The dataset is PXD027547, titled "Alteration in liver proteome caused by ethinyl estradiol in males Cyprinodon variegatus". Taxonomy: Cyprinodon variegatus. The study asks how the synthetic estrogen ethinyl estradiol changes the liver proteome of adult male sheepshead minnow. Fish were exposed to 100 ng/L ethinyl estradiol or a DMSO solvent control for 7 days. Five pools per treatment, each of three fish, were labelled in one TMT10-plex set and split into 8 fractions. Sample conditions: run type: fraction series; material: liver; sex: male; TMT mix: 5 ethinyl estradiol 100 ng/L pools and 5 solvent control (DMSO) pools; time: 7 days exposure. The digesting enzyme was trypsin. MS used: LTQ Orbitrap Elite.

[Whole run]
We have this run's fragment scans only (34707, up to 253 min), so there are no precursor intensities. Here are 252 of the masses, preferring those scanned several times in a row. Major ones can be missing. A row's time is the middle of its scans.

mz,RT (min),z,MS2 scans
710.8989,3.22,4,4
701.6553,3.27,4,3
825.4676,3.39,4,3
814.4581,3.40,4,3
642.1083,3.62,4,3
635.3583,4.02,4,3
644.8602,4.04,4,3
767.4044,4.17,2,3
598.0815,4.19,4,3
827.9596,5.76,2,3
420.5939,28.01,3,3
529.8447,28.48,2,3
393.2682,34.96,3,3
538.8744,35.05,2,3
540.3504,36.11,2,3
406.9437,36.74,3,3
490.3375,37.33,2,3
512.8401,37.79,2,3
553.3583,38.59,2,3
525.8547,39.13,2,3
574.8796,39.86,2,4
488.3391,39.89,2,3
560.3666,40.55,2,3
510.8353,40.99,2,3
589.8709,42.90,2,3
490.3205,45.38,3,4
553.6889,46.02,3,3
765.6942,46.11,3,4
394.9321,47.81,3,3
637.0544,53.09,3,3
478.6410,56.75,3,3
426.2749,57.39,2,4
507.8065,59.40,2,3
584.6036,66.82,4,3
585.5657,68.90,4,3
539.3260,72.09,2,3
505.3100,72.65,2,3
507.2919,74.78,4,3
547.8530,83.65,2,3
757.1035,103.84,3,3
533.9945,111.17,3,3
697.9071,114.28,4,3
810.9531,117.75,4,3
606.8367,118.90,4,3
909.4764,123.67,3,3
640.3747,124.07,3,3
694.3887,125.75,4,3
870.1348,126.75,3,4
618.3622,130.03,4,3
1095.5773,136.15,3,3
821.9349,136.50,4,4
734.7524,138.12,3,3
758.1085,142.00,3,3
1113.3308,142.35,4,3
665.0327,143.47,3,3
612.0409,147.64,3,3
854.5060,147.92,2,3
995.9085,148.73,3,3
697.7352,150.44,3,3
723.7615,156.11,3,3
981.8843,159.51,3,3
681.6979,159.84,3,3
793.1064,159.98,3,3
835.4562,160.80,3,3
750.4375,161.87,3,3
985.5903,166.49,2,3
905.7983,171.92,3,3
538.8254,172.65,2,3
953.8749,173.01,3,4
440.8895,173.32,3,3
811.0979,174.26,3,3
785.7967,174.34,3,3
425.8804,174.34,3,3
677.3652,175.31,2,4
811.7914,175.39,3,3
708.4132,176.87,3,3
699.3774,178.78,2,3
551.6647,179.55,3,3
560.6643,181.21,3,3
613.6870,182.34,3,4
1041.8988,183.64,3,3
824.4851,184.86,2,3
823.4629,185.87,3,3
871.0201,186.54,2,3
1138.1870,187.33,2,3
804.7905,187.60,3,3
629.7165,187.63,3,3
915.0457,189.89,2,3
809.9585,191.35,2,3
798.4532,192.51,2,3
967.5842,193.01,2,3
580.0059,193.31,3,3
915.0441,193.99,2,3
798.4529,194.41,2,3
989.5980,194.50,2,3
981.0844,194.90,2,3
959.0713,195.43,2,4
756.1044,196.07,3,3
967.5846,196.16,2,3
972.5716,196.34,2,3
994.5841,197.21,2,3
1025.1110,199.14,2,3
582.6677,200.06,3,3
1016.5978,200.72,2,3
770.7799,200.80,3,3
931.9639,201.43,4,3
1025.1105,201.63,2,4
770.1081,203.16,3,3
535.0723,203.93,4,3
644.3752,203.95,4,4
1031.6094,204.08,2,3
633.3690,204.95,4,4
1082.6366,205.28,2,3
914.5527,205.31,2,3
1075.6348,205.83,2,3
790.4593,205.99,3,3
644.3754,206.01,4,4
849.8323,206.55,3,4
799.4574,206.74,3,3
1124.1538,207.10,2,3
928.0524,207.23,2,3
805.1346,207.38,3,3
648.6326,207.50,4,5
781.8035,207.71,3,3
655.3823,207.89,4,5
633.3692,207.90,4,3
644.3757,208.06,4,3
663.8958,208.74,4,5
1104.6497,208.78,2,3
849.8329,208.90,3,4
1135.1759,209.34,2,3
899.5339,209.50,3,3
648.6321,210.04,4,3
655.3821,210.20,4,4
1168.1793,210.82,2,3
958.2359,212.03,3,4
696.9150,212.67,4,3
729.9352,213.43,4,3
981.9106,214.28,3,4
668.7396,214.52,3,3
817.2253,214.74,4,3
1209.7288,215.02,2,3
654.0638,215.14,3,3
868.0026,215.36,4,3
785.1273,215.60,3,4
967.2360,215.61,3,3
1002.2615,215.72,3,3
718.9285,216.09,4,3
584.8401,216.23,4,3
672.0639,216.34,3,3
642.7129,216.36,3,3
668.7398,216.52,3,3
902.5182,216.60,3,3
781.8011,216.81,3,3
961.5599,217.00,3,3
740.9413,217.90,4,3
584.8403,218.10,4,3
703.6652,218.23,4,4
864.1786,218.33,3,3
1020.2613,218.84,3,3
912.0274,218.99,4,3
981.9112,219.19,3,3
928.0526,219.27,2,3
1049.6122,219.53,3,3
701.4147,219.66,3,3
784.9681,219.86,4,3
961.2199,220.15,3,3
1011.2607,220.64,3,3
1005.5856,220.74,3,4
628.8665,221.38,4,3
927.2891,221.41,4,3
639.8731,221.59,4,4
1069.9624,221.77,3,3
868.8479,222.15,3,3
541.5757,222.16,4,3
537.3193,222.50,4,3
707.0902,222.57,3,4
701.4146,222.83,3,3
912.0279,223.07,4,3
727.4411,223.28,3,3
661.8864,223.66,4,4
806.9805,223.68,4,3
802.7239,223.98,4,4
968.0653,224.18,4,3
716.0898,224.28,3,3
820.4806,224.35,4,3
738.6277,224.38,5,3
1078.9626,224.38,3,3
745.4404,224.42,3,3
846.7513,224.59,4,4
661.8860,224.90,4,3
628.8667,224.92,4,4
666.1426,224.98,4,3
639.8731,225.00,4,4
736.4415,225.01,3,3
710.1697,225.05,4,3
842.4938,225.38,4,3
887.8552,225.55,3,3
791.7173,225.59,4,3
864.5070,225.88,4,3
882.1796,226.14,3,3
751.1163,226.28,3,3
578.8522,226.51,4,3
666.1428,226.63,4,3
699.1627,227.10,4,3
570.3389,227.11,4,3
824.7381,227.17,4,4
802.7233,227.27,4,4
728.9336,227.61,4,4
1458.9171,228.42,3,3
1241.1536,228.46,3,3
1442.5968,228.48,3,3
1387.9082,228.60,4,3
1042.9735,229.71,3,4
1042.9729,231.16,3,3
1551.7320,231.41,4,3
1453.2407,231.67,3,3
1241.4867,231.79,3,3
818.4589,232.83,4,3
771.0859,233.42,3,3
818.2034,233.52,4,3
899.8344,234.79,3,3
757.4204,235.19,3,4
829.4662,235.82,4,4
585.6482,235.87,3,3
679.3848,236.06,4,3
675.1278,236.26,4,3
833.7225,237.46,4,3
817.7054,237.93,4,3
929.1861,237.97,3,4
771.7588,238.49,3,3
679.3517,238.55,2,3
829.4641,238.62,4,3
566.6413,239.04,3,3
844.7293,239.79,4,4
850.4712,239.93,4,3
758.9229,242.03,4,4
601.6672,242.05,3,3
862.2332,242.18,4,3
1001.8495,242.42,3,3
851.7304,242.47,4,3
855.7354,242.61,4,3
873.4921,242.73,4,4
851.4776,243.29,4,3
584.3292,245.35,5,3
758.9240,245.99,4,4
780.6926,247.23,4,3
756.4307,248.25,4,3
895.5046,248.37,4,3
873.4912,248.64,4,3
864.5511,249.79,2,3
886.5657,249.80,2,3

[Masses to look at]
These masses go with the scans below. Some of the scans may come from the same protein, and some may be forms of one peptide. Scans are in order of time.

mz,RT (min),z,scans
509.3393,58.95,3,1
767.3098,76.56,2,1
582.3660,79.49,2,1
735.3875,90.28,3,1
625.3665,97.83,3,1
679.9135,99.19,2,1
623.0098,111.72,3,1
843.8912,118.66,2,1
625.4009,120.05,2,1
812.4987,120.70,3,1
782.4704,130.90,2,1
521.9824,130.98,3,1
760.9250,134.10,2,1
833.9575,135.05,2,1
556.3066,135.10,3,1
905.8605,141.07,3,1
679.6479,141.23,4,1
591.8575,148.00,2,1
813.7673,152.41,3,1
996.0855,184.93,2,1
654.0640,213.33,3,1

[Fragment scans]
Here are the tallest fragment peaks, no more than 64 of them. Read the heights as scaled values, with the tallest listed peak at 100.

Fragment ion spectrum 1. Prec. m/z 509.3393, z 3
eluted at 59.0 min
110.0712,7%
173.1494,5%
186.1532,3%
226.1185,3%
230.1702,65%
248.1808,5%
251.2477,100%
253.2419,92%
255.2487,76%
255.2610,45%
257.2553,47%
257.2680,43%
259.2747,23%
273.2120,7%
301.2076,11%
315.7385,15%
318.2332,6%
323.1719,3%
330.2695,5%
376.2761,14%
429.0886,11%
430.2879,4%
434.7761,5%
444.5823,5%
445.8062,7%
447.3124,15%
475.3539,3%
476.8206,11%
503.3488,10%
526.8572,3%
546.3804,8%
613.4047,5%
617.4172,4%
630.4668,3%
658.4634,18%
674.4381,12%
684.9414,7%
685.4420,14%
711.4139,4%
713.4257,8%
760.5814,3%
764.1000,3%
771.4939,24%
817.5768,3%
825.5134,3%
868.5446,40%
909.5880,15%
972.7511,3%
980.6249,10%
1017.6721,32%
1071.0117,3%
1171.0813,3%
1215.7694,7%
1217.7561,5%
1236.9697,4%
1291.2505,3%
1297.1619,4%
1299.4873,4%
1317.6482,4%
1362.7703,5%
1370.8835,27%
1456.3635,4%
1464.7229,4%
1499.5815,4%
Fragment matches: y1 (376.2761); y2 (447.3124); y3 (546.3804); y4 (617.4172); y5 (674.4381); y6 (771.4939); y7 (868.5446); y7 2+ (434.7761); y8 2+ (613.4047); b1 (301.2076); b2 (658.4634); b5 (909.5880); b6 (980.6249); y2-NH3 (430.2879); a1 (273.2120); a2 (630.4668); internal-PGA (226.1185); internal-PPGA (323.1719); tag ion (230.1702)
ID: (+229.16)-AK(+229.16)PPGAVAK(+229.16) 99%
Protein: NADH dehydrogenase [ubiquinone] 1 beta subcomplex subunit 6 (A0A3Q2CAW2)

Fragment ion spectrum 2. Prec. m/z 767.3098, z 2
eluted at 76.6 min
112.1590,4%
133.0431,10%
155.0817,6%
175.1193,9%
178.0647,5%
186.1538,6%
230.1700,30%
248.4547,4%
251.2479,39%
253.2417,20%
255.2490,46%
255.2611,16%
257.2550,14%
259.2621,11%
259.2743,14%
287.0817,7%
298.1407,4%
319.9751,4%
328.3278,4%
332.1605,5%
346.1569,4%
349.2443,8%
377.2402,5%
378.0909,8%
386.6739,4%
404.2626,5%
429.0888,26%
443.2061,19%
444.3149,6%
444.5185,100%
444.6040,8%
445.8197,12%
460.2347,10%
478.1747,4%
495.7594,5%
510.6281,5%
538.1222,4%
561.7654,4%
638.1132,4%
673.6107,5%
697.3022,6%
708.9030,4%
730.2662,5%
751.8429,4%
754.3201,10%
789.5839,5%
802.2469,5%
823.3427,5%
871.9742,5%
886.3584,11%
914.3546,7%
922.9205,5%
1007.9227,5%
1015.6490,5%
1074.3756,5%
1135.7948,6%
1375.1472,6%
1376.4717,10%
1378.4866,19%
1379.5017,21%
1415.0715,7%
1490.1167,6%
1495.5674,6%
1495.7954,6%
Fragment matches: y1 (175.1193); y4 (460.2347); b1 (377.2402); b3 (697.3022); b4 (754.3201); b5 (914.3546); b6 (1074.3756); y3-NH3 (346.1569); y4-NH3 (443.2061); a1 (349.2443); a5 (886.3584); imm(C(cam)) (133.0431); tag ion (230.1700)
ID: (+229.16)-FC(+57.02)C(+57.02)GC(+57.02)C(+57.02)PGMR 90%
Protein: Hepcidin-like (A0A3Q2C927)

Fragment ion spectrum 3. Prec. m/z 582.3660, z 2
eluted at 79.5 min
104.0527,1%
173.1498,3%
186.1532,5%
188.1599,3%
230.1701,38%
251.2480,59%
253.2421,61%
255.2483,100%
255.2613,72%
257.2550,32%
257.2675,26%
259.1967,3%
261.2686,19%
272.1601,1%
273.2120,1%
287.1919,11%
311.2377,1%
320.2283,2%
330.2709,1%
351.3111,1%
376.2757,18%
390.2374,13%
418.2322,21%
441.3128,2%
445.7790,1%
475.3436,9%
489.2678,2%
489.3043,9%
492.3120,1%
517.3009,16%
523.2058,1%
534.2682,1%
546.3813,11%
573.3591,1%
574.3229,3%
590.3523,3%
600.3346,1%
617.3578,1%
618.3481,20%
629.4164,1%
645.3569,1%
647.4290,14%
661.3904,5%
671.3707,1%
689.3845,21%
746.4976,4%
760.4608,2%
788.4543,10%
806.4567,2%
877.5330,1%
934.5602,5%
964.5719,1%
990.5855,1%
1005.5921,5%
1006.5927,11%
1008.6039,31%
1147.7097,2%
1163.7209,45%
Fragment matches: y1 (376.2757); y2 (475.3436); y3 (546.3813); y4 (647.4290); y5 (746.4976); y6 (877.5330); b1 (287.1919); b2 (418.2322); b3 (517.3009); b4 (618.3481); b5 (689.3845); b6 (788.4543); y4-H2O (629.4164); b4-H2O (600.3346); b5-H2O (671.3707); a1 (259.1967); a2 (390.2374); a3 (489.3043); a4 (590.3523); a5 (661.3904); a6 (760.4608); prec-H2O 2+ (573.3591); prec (1163.7209); internal-VTA (272.1601); imm(M) (104.0527); tag ion (230.1701)
ID: (+229.16)-GMVTAVK(+229.16) 99%
Protein: Cathepsin K (A0A3Q2DBK8)

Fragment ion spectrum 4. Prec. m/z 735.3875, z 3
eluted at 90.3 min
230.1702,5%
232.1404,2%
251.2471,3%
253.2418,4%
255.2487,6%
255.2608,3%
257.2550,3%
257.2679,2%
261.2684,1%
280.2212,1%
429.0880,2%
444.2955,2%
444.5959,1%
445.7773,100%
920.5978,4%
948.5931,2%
Fragment matches: y2 (232.1404); b4 (948.5931); a4 (920.5978); tag ion (230.1702)
ID: (+229.16)-K(+229.16)PTYIEC(+57.02)SYVSADGR 60%
Protein: 7-dehydrocholesterol reductase (A0A3Q2CTS2), if the peptide is right

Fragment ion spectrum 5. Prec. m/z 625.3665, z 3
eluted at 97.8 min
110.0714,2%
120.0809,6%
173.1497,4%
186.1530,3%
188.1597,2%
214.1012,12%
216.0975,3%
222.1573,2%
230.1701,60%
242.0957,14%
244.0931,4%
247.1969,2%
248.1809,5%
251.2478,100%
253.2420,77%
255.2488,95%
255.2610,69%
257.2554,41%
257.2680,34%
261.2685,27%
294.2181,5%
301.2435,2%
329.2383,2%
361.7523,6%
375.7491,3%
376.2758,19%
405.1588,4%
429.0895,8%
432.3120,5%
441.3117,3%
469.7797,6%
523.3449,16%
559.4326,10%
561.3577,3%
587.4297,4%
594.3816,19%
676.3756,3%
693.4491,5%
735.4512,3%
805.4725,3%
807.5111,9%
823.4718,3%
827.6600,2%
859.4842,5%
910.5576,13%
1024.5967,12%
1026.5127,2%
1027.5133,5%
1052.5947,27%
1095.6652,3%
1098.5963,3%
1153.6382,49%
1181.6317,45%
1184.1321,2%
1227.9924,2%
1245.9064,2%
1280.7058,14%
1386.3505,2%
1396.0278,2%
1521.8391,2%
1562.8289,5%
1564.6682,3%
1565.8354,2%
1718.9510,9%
Fragment matches: y1 (376.2758); y2 (523.3449); y3 (594.3816); y4 (693.4491); b1 (587.4297); b1 2+ (294.2181); b2 2+ (375.7491); b3 (807.5111); b4 2+ (469.7797); b5 (1052.5947); b6 (1181.6317); b7 (1280.7058); b8 2+ (676.3756); y5-NH3 (805.4725); a1 (559.4326); a5 (1024.5967); a6 (1153.6382); imm(F) (120.0809); tag ion (230.1701)
ID: (+229.16)-K(+229.16)YGMNEVAFK(+229.16) 99%
Protein: Phytanoyl-CoA dioxygenase, peroxisomal (A0A3Q2DMJ9)

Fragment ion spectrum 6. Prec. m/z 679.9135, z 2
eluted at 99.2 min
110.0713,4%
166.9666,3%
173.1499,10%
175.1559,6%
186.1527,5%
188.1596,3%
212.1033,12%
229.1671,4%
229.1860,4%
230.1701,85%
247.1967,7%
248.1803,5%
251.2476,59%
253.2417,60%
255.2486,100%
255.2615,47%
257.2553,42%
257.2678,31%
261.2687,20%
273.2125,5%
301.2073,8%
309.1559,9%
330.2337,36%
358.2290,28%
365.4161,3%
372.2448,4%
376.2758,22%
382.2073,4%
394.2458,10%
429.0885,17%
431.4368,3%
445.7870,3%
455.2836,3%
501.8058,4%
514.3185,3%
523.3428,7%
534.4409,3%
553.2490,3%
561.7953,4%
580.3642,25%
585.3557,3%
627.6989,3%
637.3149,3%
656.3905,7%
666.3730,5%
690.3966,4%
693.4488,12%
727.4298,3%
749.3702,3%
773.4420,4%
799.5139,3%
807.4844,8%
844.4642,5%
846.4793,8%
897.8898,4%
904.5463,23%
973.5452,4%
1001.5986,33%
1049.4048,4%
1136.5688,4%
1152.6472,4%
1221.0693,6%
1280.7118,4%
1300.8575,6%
Fragment matches: y1 (376.2758); y2 (523.3428); y3 (580.3642); y4 (693.4488); y5 (807.4844); y6 (904.5463); y7 (1001.5986); b1 (358.2290); b2 (455.2836); b4 (666.3730); a1 (330.2337); internal-PPN (309.1559); internal-PNIG (382.2073); tag ion (230.1701)
ID: (+229.16)-QPPNIGFK(+229.16) 99%
Protein: Developmentally-regulated GTP-binding protein 1 (A0A3Q2CJ66)

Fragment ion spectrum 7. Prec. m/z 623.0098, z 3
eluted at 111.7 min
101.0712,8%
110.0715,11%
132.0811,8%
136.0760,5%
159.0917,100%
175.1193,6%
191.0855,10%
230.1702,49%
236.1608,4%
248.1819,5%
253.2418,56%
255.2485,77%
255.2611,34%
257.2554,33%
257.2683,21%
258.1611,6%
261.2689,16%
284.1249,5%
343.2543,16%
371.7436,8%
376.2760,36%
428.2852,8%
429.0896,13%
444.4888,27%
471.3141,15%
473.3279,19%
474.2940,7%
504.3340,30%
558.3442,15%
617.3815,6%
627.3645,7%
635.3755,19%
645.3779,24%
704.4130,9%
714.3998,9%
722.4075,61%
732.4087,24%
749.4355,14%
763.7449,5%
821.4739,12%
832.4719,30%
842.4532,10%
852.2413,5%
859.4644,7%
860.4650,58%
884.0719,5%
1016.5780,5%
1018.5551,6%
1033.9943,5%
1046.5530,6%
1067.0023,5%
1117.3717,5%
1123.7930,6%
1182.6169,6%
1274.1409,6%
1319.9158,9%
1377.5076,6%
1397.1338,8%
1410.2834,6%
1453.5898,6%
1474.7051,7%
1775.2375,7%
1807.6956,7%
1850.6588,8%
Fragment matches: y1 (376.2760); y2 (504.3340); y3 (635.3755); y4 (722.4075); y5 (821.4739); b1 (343.2543); b2 (471.3141); b3 (558.3442); b4 (645.3779); b5 (732.4087); b6 (860.4650); b7 (1046.5530); b4-H2O (627.3645); b5-H2O (714.3998); b6-H2O (842.4532); a4 (617.3815); a5 (704.4130); a6 (832.4719); a7 (1018.5551); imm(Q) (101.0712); imm(W) (159.0917); tag ion (230.1702)
ID: (+229.16)-IQSSSQWVSMQK(+229.16) 99%
Protein: Beta-galactosidase (A0A3Q2DDQ5)

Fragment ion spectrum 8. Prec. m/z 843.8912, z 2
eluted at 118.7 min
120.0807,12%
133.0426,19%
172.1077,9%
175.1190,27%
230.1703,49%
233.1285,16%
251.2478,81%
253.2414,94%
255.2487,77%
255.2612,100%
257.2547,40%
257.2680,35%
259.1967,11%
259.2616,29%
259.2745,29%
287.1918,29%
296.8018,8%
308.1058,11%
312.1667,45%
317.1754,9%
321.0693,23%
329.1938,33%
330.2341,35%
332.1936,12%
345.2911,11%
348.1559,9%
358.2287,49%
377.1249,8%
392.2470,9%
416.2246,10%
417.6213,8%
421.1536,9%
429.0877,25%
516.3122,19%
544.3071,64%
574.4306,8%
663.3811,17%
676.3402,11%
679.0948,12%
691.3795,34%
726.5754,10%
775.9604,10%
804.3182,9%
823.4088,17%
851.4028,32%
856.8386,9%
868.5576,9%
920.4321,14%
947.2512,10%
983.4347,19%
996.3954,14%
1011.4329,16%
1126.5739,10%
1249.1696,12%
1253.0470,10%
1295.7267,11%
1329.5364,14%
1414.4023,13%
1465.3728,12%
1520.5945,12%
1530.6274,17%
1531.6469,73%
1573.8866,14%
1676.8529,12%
Fragment matches: y1 (175.1190); y3 (329.1938); y4 (416.2246); y6 (676.3402); y8 (996.3954); y10 (1329.5364); b1 (287.1918); b2 (358.2287); b3 (544.3071); b4 (691.3795); b5 (851.4028); b6 (1011.4329); y3-NH3 (312.1667); a1 (259.1967); a2 (330.2341); a3 (516.3122); a4 (663.3811); a5 (823.4088); a6 (983.4347); internal-PYS (348.1559); internal-C(+57.02)PY (421.1536); imm(F) (120.0807); imm(C(cam)) (133.0426); tag ion (230.1703)
ID: (+229.16)-GAWFC(+57.02)C(+57.02)PYSPGR 99%
Protein: Granulins-like (A0A3Q2D150)

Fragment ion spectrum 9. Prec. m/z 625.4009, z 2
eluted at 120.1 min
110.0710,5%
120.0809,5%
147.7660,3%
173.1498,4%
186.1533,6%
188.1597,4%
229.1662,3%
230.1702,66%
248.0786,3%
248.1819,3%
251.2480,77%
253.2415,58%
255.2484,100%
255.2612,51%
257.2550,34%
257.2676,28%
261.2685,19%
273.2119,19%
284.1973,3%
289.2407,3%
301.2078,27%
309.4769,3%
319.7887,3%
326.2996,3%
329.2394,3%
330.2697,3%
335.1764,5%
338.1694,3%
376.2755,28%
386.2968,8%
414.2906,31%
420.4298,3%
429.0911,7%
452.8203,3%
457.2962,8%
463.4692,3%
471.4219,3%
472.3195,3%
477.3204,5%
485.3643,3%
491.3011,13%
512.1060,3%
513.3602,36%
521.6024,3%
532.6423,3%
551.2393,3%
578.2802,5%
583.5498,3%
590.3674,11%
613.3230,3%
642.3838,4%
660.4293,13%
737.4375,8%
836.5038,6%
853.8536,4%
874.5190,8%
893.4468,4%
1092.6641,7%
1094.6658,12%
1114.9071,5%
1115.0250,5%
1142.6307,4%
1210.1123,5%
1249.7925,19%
Fragment matches: y1 (376.2755); y2 (491.3011); y3 (590.3674); y4 (737.4375); y5 (836.5038); b1 (301.2078); b2 (414.2906); b3 (513.3602); b4 (660.4293); b6 (874.5190); a1 (273.2119); a2 (386.2968); a3 (485.3643); prec (1249.7925); imm(F) (120.0809); tag ion (230.1702)
ID: (+229.16)-ALVFVDK(+229.16) 99%
Protein: Beta-galactosidase (A0A3Q2DDQ5)

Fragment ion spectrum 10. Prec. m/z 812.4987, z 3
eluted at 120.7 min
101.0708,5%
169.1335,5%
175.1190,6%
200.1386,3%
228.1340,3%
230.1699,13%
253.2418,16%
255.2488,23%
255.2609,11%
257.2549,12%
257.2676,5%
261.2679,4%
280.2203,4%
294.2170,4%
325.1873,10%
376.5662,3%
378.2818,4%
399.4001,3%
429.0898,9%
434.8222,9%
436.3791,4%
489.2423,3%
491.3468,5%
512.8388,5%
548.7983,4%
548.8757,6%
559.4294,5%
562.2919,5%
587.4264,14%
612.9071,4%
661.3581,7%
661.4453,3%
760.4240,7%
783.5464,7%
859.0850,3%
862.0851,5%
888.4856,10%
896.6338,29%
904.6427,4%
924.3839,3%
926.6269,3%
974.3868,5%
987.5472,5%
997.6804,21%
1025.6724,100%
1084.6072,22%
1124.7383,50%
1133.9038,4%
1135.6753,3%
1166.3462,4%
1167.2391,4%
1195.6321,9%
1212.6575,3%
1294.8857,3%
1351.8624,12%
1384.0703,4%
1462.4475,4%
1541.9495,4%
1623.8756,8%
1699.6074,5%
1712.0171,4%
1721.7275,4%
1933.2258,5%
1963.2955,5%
Fragment matches: y1 (175.1190); y6 (562.2919); y7 (661.3581); y8 (760.4240); y9 (888.4856); y10 (987.5472); y11 (1084.6072); y12 (1212.6575); b1 (587.4264); b1 2+ (294.2170); b3 (783.5464); b4 (896.6338); b5 (1025.6724); b6 (1124.7383); b8 (1351.8624); y12-NH3 (1195.6321); a1 (559.4294); a5 (997.6804); internal-VQ-CO (200.1386); internal-VQ (228.1340); internal-VQP (325.1873); imm(Q) (101.0708); tag ion (230.1699)
ID: (+229.16)-K(+229.16)PVLEVVQPVQVVSSGGVR 99%
Protein: alpha-mannosidase (A0A3Q2GKK0)

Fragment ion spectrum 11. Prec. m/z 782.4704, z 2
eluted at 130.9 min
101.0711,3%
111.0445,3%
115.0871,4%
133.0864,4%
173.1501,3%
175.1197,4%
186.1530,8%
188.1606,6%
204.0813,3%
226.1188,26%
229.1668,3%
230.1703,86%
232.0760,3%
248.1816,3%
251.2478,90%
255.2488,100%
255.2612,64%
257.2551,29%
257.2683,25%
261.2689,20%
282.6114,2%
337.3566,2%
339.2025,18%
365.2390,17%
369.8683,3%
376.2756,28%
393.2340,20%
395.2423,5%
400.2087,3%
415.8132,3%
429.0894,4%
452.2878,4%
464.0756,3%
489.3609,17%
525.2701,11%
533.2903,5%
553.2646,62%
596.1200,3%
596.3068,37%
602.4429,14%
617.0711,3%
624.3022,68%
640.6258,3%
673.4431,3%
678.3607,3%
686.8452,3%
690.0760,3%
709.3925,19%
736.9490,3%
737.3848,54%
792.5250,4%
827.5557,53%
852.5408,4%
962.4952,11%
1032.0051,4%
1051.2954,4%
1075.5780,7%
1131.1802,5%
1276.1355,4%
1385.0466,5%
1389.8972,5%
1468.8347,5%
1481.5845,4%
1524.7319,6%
Fragment matches: y1 (376.2756); y2 (489.3609); y3 (602.4429); y5 (827.5557); b1 (393.2340); b2 (553.2646); b3 (624.3022); b4 (737.3848); b6 (962.4952); b7 (1075.5780); a1 (365.2390); a2 (525.2701); a3 (596.3068); a4 (709.3925); internal-LPQ (339.2025); internal-LPQI (452.2878); imm(Q) (101.0711); tag ion (230.1703)
ID: (+229.16)-YC(+57.02)ALPQILK(+229.16) 99%
Protein: Phytanoyl-CoA dioxygenase, peroxisomal (A0A3Q2DMJ9)

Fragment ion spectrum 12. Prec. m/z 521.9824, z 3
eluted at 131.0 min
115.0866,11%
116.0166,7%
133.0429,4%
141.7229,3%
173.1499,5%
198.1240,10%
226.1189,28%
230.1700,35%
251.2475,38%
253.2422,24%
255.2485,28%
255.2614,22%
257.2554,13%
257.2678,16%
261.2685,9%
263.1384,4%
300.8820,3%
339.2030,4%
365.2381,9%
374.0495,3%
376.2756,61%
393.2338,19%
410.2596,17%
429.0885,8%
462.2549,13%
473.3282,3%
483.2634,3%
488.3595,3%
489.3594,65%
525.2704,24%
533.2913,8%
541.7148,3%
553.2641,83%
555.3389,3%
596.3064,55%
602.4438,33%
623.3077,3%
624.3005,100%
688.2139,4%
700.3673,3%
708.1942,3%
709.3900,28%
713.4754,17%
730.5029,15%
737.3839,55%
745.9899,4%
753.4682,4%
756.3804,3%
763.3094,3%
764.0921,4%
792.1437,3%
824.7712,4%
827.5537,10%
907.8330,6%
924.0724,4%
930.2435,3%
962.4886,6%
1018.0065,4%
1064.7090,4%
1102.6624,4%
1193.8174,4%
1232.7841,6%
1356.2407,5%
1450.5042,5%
Same neutral mass as scan 11, at another charge and at about the same time. Recurring here: that scan's b2, b3, b4, b6, y1, y2, y3 and y5.
Fragment matches: y1 (376.2756); y2 (489.3594); y3 (602.4438); y4 (730.5029); y5 (827.5537); b1 (393.2338); b2 (553.2641); b3 (624.3005); b4 (737.3839); b6 (962.4886); y4-NH3 (713.4754); a1 (365.2381); a2 (525.2704); a3 (596.3064); a4 (709.3900); internal-PQ-CO (198.1240); internal-PQ (226.1189); internal-LPQ (339.2030); imm(C(cam)) (133.0429); tag ion (230.1700)
ID: (+229.16)-YC(+57.02)ALPQILK(+229.16) 99%
Protein: Phytanoyl-CoA dioxygenase, peroxisomal (A0A3Q2DMJ9)

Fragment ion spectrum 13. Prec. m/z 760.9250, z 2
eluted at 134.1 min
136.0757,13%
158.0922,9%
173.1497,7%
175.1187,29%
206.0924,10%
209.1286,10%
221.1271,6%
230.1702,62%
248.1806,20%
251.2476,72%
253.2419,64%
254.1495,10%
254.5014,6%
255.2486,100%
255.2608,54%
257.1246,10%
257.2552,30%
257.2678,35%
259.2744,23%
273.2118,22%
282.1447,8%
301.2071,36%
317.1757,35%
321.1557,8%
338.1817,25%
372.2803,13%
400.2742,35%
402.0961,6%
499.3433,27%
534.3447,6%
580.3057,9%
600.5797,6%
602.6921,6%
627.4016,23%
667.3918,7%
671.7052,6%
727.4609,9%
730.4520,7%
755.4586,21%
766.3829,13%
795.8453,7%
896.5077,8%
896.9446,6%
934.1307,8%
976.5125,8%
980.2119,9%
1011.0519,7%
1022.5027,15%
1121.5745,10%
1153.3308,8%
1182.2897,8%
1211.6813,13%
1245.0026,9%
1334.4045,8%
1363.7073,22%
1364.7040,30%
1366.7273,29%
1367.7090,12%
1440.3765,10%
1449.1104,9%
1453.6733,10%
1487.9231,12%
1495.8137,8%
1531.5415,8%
Fragment matches: y1 (175.1187); y2 (338.1817); y4 (580.3057); y5 (766.3829); y7 (1022.5027); y8 (1121.5745); b1 (301.2071); b2 (400.2742); b3 (499.3433); b4 (627.4016); b5 (755.4586); y1-NH3 (158.0922); y2-NH3 (321.1557); a1 (273.2118); a2 (372.2803); a5 (727.4609); imm(Y) (136.0757); tag ion (230.1702)
ID: (+229.16)-AVVQQWLEYR 99%
Protein: Eukaryotic translation elongation factor 1 epsilon 1 (A0A3Q2CDR3)

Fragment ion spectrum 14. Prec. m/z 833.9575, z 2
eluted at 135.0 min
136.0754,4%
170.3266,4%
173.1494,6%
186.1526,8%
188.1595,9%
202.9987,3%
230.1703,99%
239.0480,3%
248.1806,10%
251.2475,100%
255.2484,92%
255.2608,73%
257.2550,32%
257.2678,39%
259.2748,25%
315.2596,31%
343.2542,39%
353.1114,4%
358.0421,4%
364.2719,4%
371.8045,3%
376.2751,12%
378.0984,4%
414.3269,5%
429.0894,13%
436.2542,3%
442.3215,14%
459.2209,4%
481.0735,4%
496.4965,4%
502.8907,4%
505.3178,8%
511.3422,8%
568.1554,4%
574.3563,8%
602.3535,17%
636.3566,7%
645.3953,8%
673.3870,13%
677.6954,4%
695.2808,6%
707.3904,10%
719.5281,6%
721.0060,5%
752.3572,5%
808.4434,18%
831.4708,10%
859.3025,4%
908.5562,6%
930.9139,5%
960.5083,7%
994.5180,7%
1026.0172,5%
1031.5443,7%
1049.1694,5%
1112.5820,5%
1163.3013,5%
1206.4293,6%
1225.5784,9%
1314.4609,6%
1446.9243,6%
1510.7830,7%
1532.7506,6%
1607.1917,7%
Fragment matches: y1 (376.2751); y2 (505.3178); y3 (636.3566); y4 (707.3904); y5 (808.4434); y6 (994.5180); y8 (1225.5784); b1 (343.2542); b2 (442.3215); b3 (602.3535); b4 (673.3870); b6 (960.5083); b7 (1031.5443); a1 (315.2596); a2 (414.3269); a3 (574.3563); a4 (645.3953); tag ion (230.1703)
ID: (+229.16)-IVC(+57.02)AWTAMEK(+229.16) 99%
Protein: Phytanoyl-CoA dioxygenase, peroxisomal (A0A3Q2DMJ9)

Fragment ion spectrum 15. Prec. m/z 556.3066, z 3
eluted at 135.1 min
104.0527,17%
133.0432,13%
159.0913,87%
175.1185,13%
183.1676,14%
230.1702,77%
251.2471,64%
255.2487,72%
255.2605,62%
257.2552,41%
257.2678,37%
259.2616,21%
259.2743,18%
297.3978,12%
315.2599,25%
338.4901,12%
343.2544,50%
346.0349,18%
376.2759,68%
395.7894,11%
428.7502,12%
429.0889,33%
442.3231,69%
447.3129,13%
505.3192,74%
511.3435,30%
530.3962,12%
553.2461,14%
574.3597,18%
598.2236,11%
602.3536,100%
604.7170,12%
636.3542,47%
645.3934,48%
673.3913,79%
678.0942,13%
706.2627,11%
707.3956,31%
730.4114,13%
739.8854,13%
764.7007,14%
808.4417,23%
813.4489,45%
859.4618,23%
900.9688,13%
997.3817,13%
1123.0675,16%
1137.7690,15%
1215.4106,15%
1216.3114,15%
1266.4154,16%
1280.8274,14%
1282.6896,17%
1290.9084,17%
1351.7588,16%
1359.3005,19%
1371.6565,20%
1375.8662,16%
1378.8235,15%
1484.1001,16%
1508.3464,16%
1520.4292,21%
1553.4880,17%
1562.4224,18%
Same neutral mass as scan 14, at another charge and at about the same time. The peaks in common include that scan's b2, b3, b4, y1, y2, y3, y4 and y5.
Fragment matches: y1 (376.2759); y2 (505.3192); y3 (636.3542); y4 (707.3956); y5 (808.4417); b1 (343.2544); b2 (442.3231); b3 (602.3536); b4 (673.3913); b5 (859.4618); a1 (315.2599); a3 (574.3597); a4 (645.3934); imm(M) (104.0527); imm(C(cam)) (133.0432); imm(W) (159.0913); tag ion (230.1702)
ID: (+229.16)-IVC(+57.02)AWTAMEK(+229.16) 99%
Protein: Phytanoyl-CoA dioxygenase, peroxisomal (A0A3Q2DMJ9)

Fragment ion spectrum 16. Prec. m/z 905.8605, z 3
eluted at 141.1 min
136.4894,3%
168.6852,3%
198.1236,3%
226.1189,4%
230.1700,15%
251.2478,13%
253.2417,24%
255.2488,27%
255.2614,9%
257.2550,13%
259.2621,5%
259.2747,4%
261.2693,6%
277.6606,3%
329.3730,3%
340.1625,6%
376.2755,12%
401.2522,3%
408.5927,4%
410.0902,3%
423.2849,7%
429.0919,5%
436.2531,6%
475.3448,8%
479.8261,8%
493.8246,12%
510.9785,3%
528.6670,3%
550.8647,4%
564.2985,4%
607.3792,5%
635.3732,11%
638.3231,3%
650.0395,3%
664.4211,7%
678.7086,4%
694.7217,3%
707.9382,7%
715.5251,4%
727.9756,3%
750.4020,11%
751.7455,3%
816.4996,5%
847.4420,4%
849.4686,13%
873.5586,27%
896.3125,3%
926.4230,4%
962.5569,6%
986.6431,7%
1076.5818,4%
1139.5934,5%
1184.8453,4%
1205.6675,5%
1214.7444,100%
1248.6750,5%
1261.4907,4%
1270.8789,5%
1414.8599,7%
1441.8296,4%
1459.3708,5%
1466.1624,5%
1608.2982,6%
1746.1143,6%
Fragment matches: y1 (376.2755); y2 (475.3448); y3 (635.3732); y4 (750.4020); y5 (849.4686); y6 (962.5569); y7 (1076.5818); b4 (873.5586); b5 (986.6431); b5 2+ (493.8246); b7 (1214.7444); b8 2+ (664.4211); b9 (1414.8599); b9 2+ (707.9382); internal-PQ-CO (198.1236); internal-PQ (226.1189); internal-PQN (340.1625); tag ion (230.1700)
ID: (+229.16)-K(+229.16)TGQLIDLSPQNLVDC(+57.02)VK(+229.16) 99%
Protein: Cathepsin K (A0A3Q2DBK8)

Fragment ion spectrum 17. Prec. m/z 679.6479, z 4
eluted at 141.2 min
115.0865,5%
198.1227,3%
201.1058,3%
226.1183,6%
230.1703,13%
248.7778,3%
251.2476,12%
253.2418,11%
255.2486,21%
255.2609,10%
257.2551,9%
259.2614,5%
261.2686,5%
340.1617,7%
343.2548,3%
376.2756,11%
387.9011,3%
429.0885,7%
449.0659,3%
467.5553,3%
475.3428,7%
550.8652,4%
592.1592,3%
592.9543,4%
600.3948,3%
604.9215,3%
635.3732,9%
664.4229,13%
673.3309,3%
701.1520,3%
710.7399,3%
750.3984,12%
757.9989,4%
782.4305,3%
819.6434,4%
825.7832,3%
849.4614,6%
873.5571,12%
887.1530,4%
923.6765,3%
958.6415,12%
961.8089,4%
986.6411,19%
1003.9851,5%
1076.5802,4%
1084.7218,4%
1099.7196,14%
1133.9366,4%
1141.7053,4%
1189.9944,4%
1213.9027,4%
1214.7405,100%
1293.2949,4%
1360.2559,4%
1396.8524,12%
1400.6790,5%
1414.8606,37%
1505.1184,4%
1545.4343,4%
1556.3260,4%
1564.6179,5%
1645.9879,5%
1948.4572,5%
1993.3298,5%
Same neutral mass as scan 16, at another charge and at about the same time. The peaks in common include that scan's b8 2+, b9, y1, y2, y3, y4, y5 and y7.
Fragment matches: y1 (376.2756); y2 (475.3428); y3 (635.3732); y4 (750.3984); y5 (849.4614); y7 (1076.5802); b4 (873.5571); b5 (986.6411); b6 (1099.7196); b7 (1214.7405); b8 2+ (664.4229); b9 (1414.8606); b9-H2O (1396.8524); a5 (958.6415); internal-PQ-CO (198.1227); internal-PQ (226.1183); internal-PQN (340.1617); tag ion (230.1703)
ID: (+229.16)-K(+229.16)TGQLIDLSPQNLVDC(+57.02)VK(+229.16) 99%
Protein: Cathepsin K (A0A3Q2DBK8)

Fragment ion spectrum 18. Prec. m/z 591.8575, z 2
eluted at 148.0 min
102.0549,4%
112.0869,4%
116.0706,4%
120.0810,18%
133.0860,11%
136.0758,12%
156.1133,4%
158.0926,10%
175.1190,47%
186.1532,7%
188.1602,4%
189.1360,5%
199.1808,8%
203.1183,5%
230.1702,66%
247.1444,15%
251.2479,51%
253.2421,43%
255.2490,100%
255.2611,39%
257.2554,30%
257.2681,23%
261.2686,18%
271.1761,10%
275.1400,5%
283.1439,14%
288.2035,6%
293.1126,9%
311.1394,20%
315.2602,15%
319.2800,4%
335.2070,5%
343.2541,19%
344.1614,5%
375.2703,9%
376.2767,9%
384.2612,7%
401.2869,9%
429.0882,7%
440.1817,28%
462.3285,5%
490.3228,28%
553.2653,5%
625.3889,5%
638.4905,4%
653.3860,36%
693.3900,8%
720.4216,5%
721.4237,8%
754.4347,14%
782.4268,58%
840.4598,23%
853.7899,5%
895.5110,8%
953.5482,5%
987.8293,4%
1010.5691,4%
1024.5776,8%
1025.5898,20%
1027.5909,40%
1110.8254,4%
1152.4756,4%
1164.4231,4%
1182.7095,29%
Fragment matches: y1 (175.1190); y2 (288.2035); y3 (401.2869); y5 (693.3900); y6 (840.4598); b1 (343.2541); b2 (490.3228); b3 (653.3860); b4 (782.4268); b5 (895.5110); y1-NH3 (158.0926); y2-NH3 (271.1761); y3-NH3 (384.2612); a1 (315.2602); a2 (462.3285); a3 (625.3889); a4 (754.4347); prec (1182.7095); internal-FYE (440.1817); internal-FYEL (553.2653); imm(E) (102.0549); imm(R-NH3) (112.0869); imm(F) (120.0810); imm(Y) (136.0758); tag ion (230.1702)
ID: (+229.16)-IFYELIR 99%
Protein: 2-oxoglutarate dehydrogenase complex component E1 (A0A3Q2CVA0)

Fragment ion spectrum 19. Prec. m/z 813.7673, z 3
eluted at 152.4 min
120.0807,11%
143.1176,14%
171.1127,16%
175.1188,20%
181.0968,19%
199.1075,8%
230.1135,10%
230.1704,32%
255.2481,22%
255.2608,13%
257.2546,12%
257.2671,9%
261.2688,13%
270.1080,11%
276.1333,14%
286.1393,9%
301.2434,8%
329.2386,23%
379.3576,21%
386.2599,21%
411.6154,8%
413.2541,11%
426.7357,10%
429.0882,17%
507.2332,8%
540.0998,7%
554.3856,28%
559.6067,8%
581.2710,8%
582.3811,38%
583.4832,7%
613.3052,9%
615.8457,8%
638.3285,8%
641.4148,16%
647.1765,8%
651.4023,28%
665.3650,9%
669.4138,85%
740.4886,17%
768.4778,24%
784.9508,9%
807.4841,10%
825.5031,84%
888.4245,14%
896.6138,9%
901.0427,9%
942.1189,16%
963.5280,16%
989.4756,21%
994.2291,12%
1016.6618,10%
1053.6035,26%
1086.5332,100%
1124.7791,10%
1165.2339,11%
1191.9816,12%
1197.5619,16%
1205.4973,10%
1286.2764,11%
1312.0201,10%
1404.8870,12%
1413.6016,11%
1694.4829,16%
Fragment matches: y1 (175.1188); y4 (613.3052); y6 (888.4245); y7 (989.4756); y8 (1086.5332); b1 (329.2386); b2 (386.2599); b4 (582.3811); b5 (669.4138); b6 (768.4778); b7 (825.5031); b9 (1053.6035); y9-NH3 (1197.5619); b5-H2O (651.4023); b7-H2O (807.4841); a1 (301.2434); a4 (554.3856); a5 (641.4148); a6 (740.4886); internal-GI-CO (143.1176); internal-GI (171.1127); internal-PT-H2O (181.0968); internal-PT (199.1075); internal-TQ (230.1135); internal-FQ (276.1333); internal-GID (286.1393); imm(F) (120.0807); tag ion (230.1704)
ID: (+229.16)-VGPVSVGIDATQPTFQFYQR 99%
Protein: Cathepsin K (A0A3Q2DBK8)

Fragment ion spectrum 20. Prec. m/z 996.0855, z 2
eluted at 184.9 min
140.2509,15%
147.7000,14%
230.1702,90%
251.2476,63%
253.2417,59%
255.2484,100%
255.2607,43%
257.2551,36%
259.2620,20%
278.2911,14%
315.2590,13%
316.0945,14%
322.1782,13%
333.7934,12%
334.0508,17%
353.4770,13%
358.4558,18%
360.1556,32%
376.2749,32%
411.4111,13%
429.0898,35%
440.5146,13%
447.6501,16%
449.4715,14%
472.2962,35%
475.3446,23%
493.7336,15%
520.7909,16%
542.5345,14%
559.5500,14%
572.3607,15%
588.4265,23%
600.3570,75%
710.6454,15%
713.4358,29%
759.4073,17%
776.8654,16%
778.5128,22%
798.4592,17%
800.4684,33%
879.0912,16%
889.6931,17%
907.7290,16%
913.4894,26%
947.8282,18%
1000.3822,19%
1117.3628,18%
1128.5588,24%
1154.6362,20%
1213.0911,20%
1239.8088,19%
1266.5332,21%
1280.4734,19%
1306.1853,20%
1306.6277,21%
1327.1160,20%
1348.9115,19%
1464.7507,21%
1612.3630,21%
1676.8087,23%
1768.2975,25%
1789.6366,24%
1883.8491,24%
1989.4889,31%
Fragment matches: y1 (376.2749); y2 (475.3446); y3 (588.4265); b2 (472.2962); b3 (600.3570); b4 (713.4358); b5 (800.4684); a1 (315.2590); a3 (572.3607); tag ion (230.1702)
ID: (+229.16)-IEQLSPFPFDLVK(+229.16) 99%
Protein: 2-oxoglutarate dehydrogenase complex component E1 (A0A3Q2CVA0)

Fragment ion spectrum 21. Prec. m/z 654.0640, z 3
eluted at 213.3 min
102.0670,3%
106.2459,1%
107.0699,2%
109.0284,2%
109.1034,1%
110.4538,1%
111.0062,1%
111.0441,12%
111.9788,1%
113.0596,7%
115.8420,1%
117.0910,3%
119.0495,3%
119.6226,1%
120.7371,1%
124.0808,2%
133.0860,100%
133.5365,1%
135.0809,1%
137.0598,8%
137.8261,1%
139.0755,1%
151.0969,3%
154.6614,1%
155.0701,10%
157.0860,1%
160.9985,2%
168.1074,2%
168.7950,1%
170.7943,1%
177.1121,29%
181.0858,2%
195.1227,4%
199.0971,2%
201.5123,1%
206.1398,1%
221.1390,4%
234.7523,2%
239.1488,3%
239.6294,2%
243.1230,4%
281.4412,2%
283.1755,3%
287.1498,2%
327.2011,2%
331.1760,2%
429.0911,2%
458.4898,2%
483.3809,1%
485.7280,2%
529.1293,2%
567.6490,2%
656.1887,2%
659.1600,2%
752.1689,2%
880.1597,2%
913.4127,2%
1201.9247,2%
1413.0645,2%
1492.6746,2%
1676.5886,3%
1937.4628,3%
Fragment matches: -
ID: not identified

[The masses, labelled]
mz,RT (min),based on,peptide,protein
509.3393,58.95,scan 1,(+229.16)-AK(+229.16)PPGAVAK(+229.16),NADH dehydrogenase [ubiquinone] 1 beta subcomplex subunit 6 (A0A3Q2CAW2)
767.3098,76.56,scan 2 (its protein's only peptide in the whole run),(+229.16)-FC(+57.02)C(+57.02)GC(+57.02)C(+57.02)PGMR,Hepcidin-like (A0A3Q2C927) (rests on one peptide)
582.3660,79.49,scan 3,(+229.16)-GMVTAVK(+229.16),Cathepsin K (A0A3Q2DBK8)
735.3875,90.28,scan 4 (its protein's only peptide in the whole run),(+229.16)-K(+229.16)PTYIEC(+57.02)SYVSADGR (uncertain),"7-dehydrocholesterol reductase (A0A3Q2CTS2), if the peptide is right (rests on one peptide)"
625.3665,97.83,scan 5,(+229.16)-K(+229.16)YGMNEVAFK(+229.16),"Phytanoyl-CoA dioxygenase, peroxisomal (A0A3Q2DMJ9)"
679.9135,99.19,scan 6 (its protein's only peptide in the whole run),(+229.16)-QPPNIGFK(+229.16),Developmentally-regulated GTP-binding protein 1 (A0A3Q2CJ66) (rests on one peptide)
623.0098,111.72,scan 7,(+229.16)-IQSSSQWVSMQK(+229.16),Beta-galactosidase (A0A3Q2DDQ5)
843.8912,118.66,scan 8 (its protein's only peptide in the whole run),(+229.16)-GAWFC(+57.02)C(+57.02)PYSPGR,Granulins-like (A0A3Q2D150) (rests on one peptide)
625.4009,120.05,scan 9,(+229.16)-ALVFVDK(+229.16),Beta-galactosidase (A0A3Q2DDQ5)
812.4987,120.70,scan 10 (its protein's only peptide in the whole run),(+229.16)-K(+229.16)PVLEVVQPVQVVSSGGVR,alpha-mannosidase (A0A3Q2GKK0) (rests on one peptide)
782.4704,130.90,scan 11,(+229.16)-YC(+57.02)ALPQILK(+229.16),"Phytanoyl-CoA dioxygenase, peroxisomal (A0A3Q2DMJ9)"
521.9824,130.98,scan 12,(+229.16)-YC(+57.02)ALPQILK(+229.16),"Phytanoyl-CoA dioxygenase, peroxisomal (A0A3Q2DMJ9)"
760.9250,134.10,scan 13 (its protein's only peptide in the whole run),(+229.16)-AVVQQWLEYR,Eukaryotic translation elongation factor 1 epsilon 1 (A0A3Q2CDR3) (rests on one peptide)
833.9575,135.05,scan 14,(+229.16)-IVC(+57.02)AWTAMEK(+229.16),"Phytanoyl-CoA dioxygenase, peroxisomal (A0A3Q2DMJ9)"
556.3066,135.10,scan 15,(+229.16)-IVC(+57.02)AWTAMEK(+229.16),"Phytanoyl-CoA dioxygenase, peroxisomal (A0A3Q2DMJ9)"
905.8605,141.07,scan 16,(+229.16)-K(+229.16)TGQLIDLSPQNLVDC(+57.02)VK(+229.16),Cathepsin K (A0A3Q2DBK8)
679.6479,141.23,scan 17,(+229.16)-K(+229.16)TGQLIDLSPQNLVDC(+57.02)VK(+229.16),Cathepsin K (A0A3Q2DBK8)
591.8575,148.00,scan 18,(+229.16)-IFYELIR,2-oxoglutarate dehydrogenase complex component E1 (A0A3Q2CVA0)
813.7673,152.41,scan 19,(+229.16)-VGPVSVGIDATQPTFQFYQR,Cathepsin K (A0A3Q2DBK8)
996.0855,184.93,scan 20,(+229.16)-IEQLSPFPFDLVK(+229.16),2-oxoglutarate dehydrogenase complex component E1 (A0A3Q2CVA0)
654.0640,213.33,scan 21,unknown,-

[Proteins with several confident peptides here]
- Scans 3, 16, 17 and 19: 3 peptides of Cathepsin K (A0A3Q2DBK8). These scans cover residues 129-135, 159-176 and 246-265 of its 334 residues.
- Scans 5, 11, 12, 14 and 15: 3 peptides of Phytanoyl-CoA dioxygenase, peroxisomal (A0A3Q2DMJ9). These scans cover residues 129-137, 185-194 and 307-316 of its 333 residues.
- Scans 7 and 9: 2 peptides of Beta-galactosidase (A0A3Q2DDQ5). These scans cover residues 455-461 and 537-548 of its 642 residues.
- Scans 18 and 20: 2 peptides of 2-oxoglutarate dehydrogenase complex component E1 (A0A3Q2CVA0). These scans cover residues 716-722 and 738-750 of its 835 residues.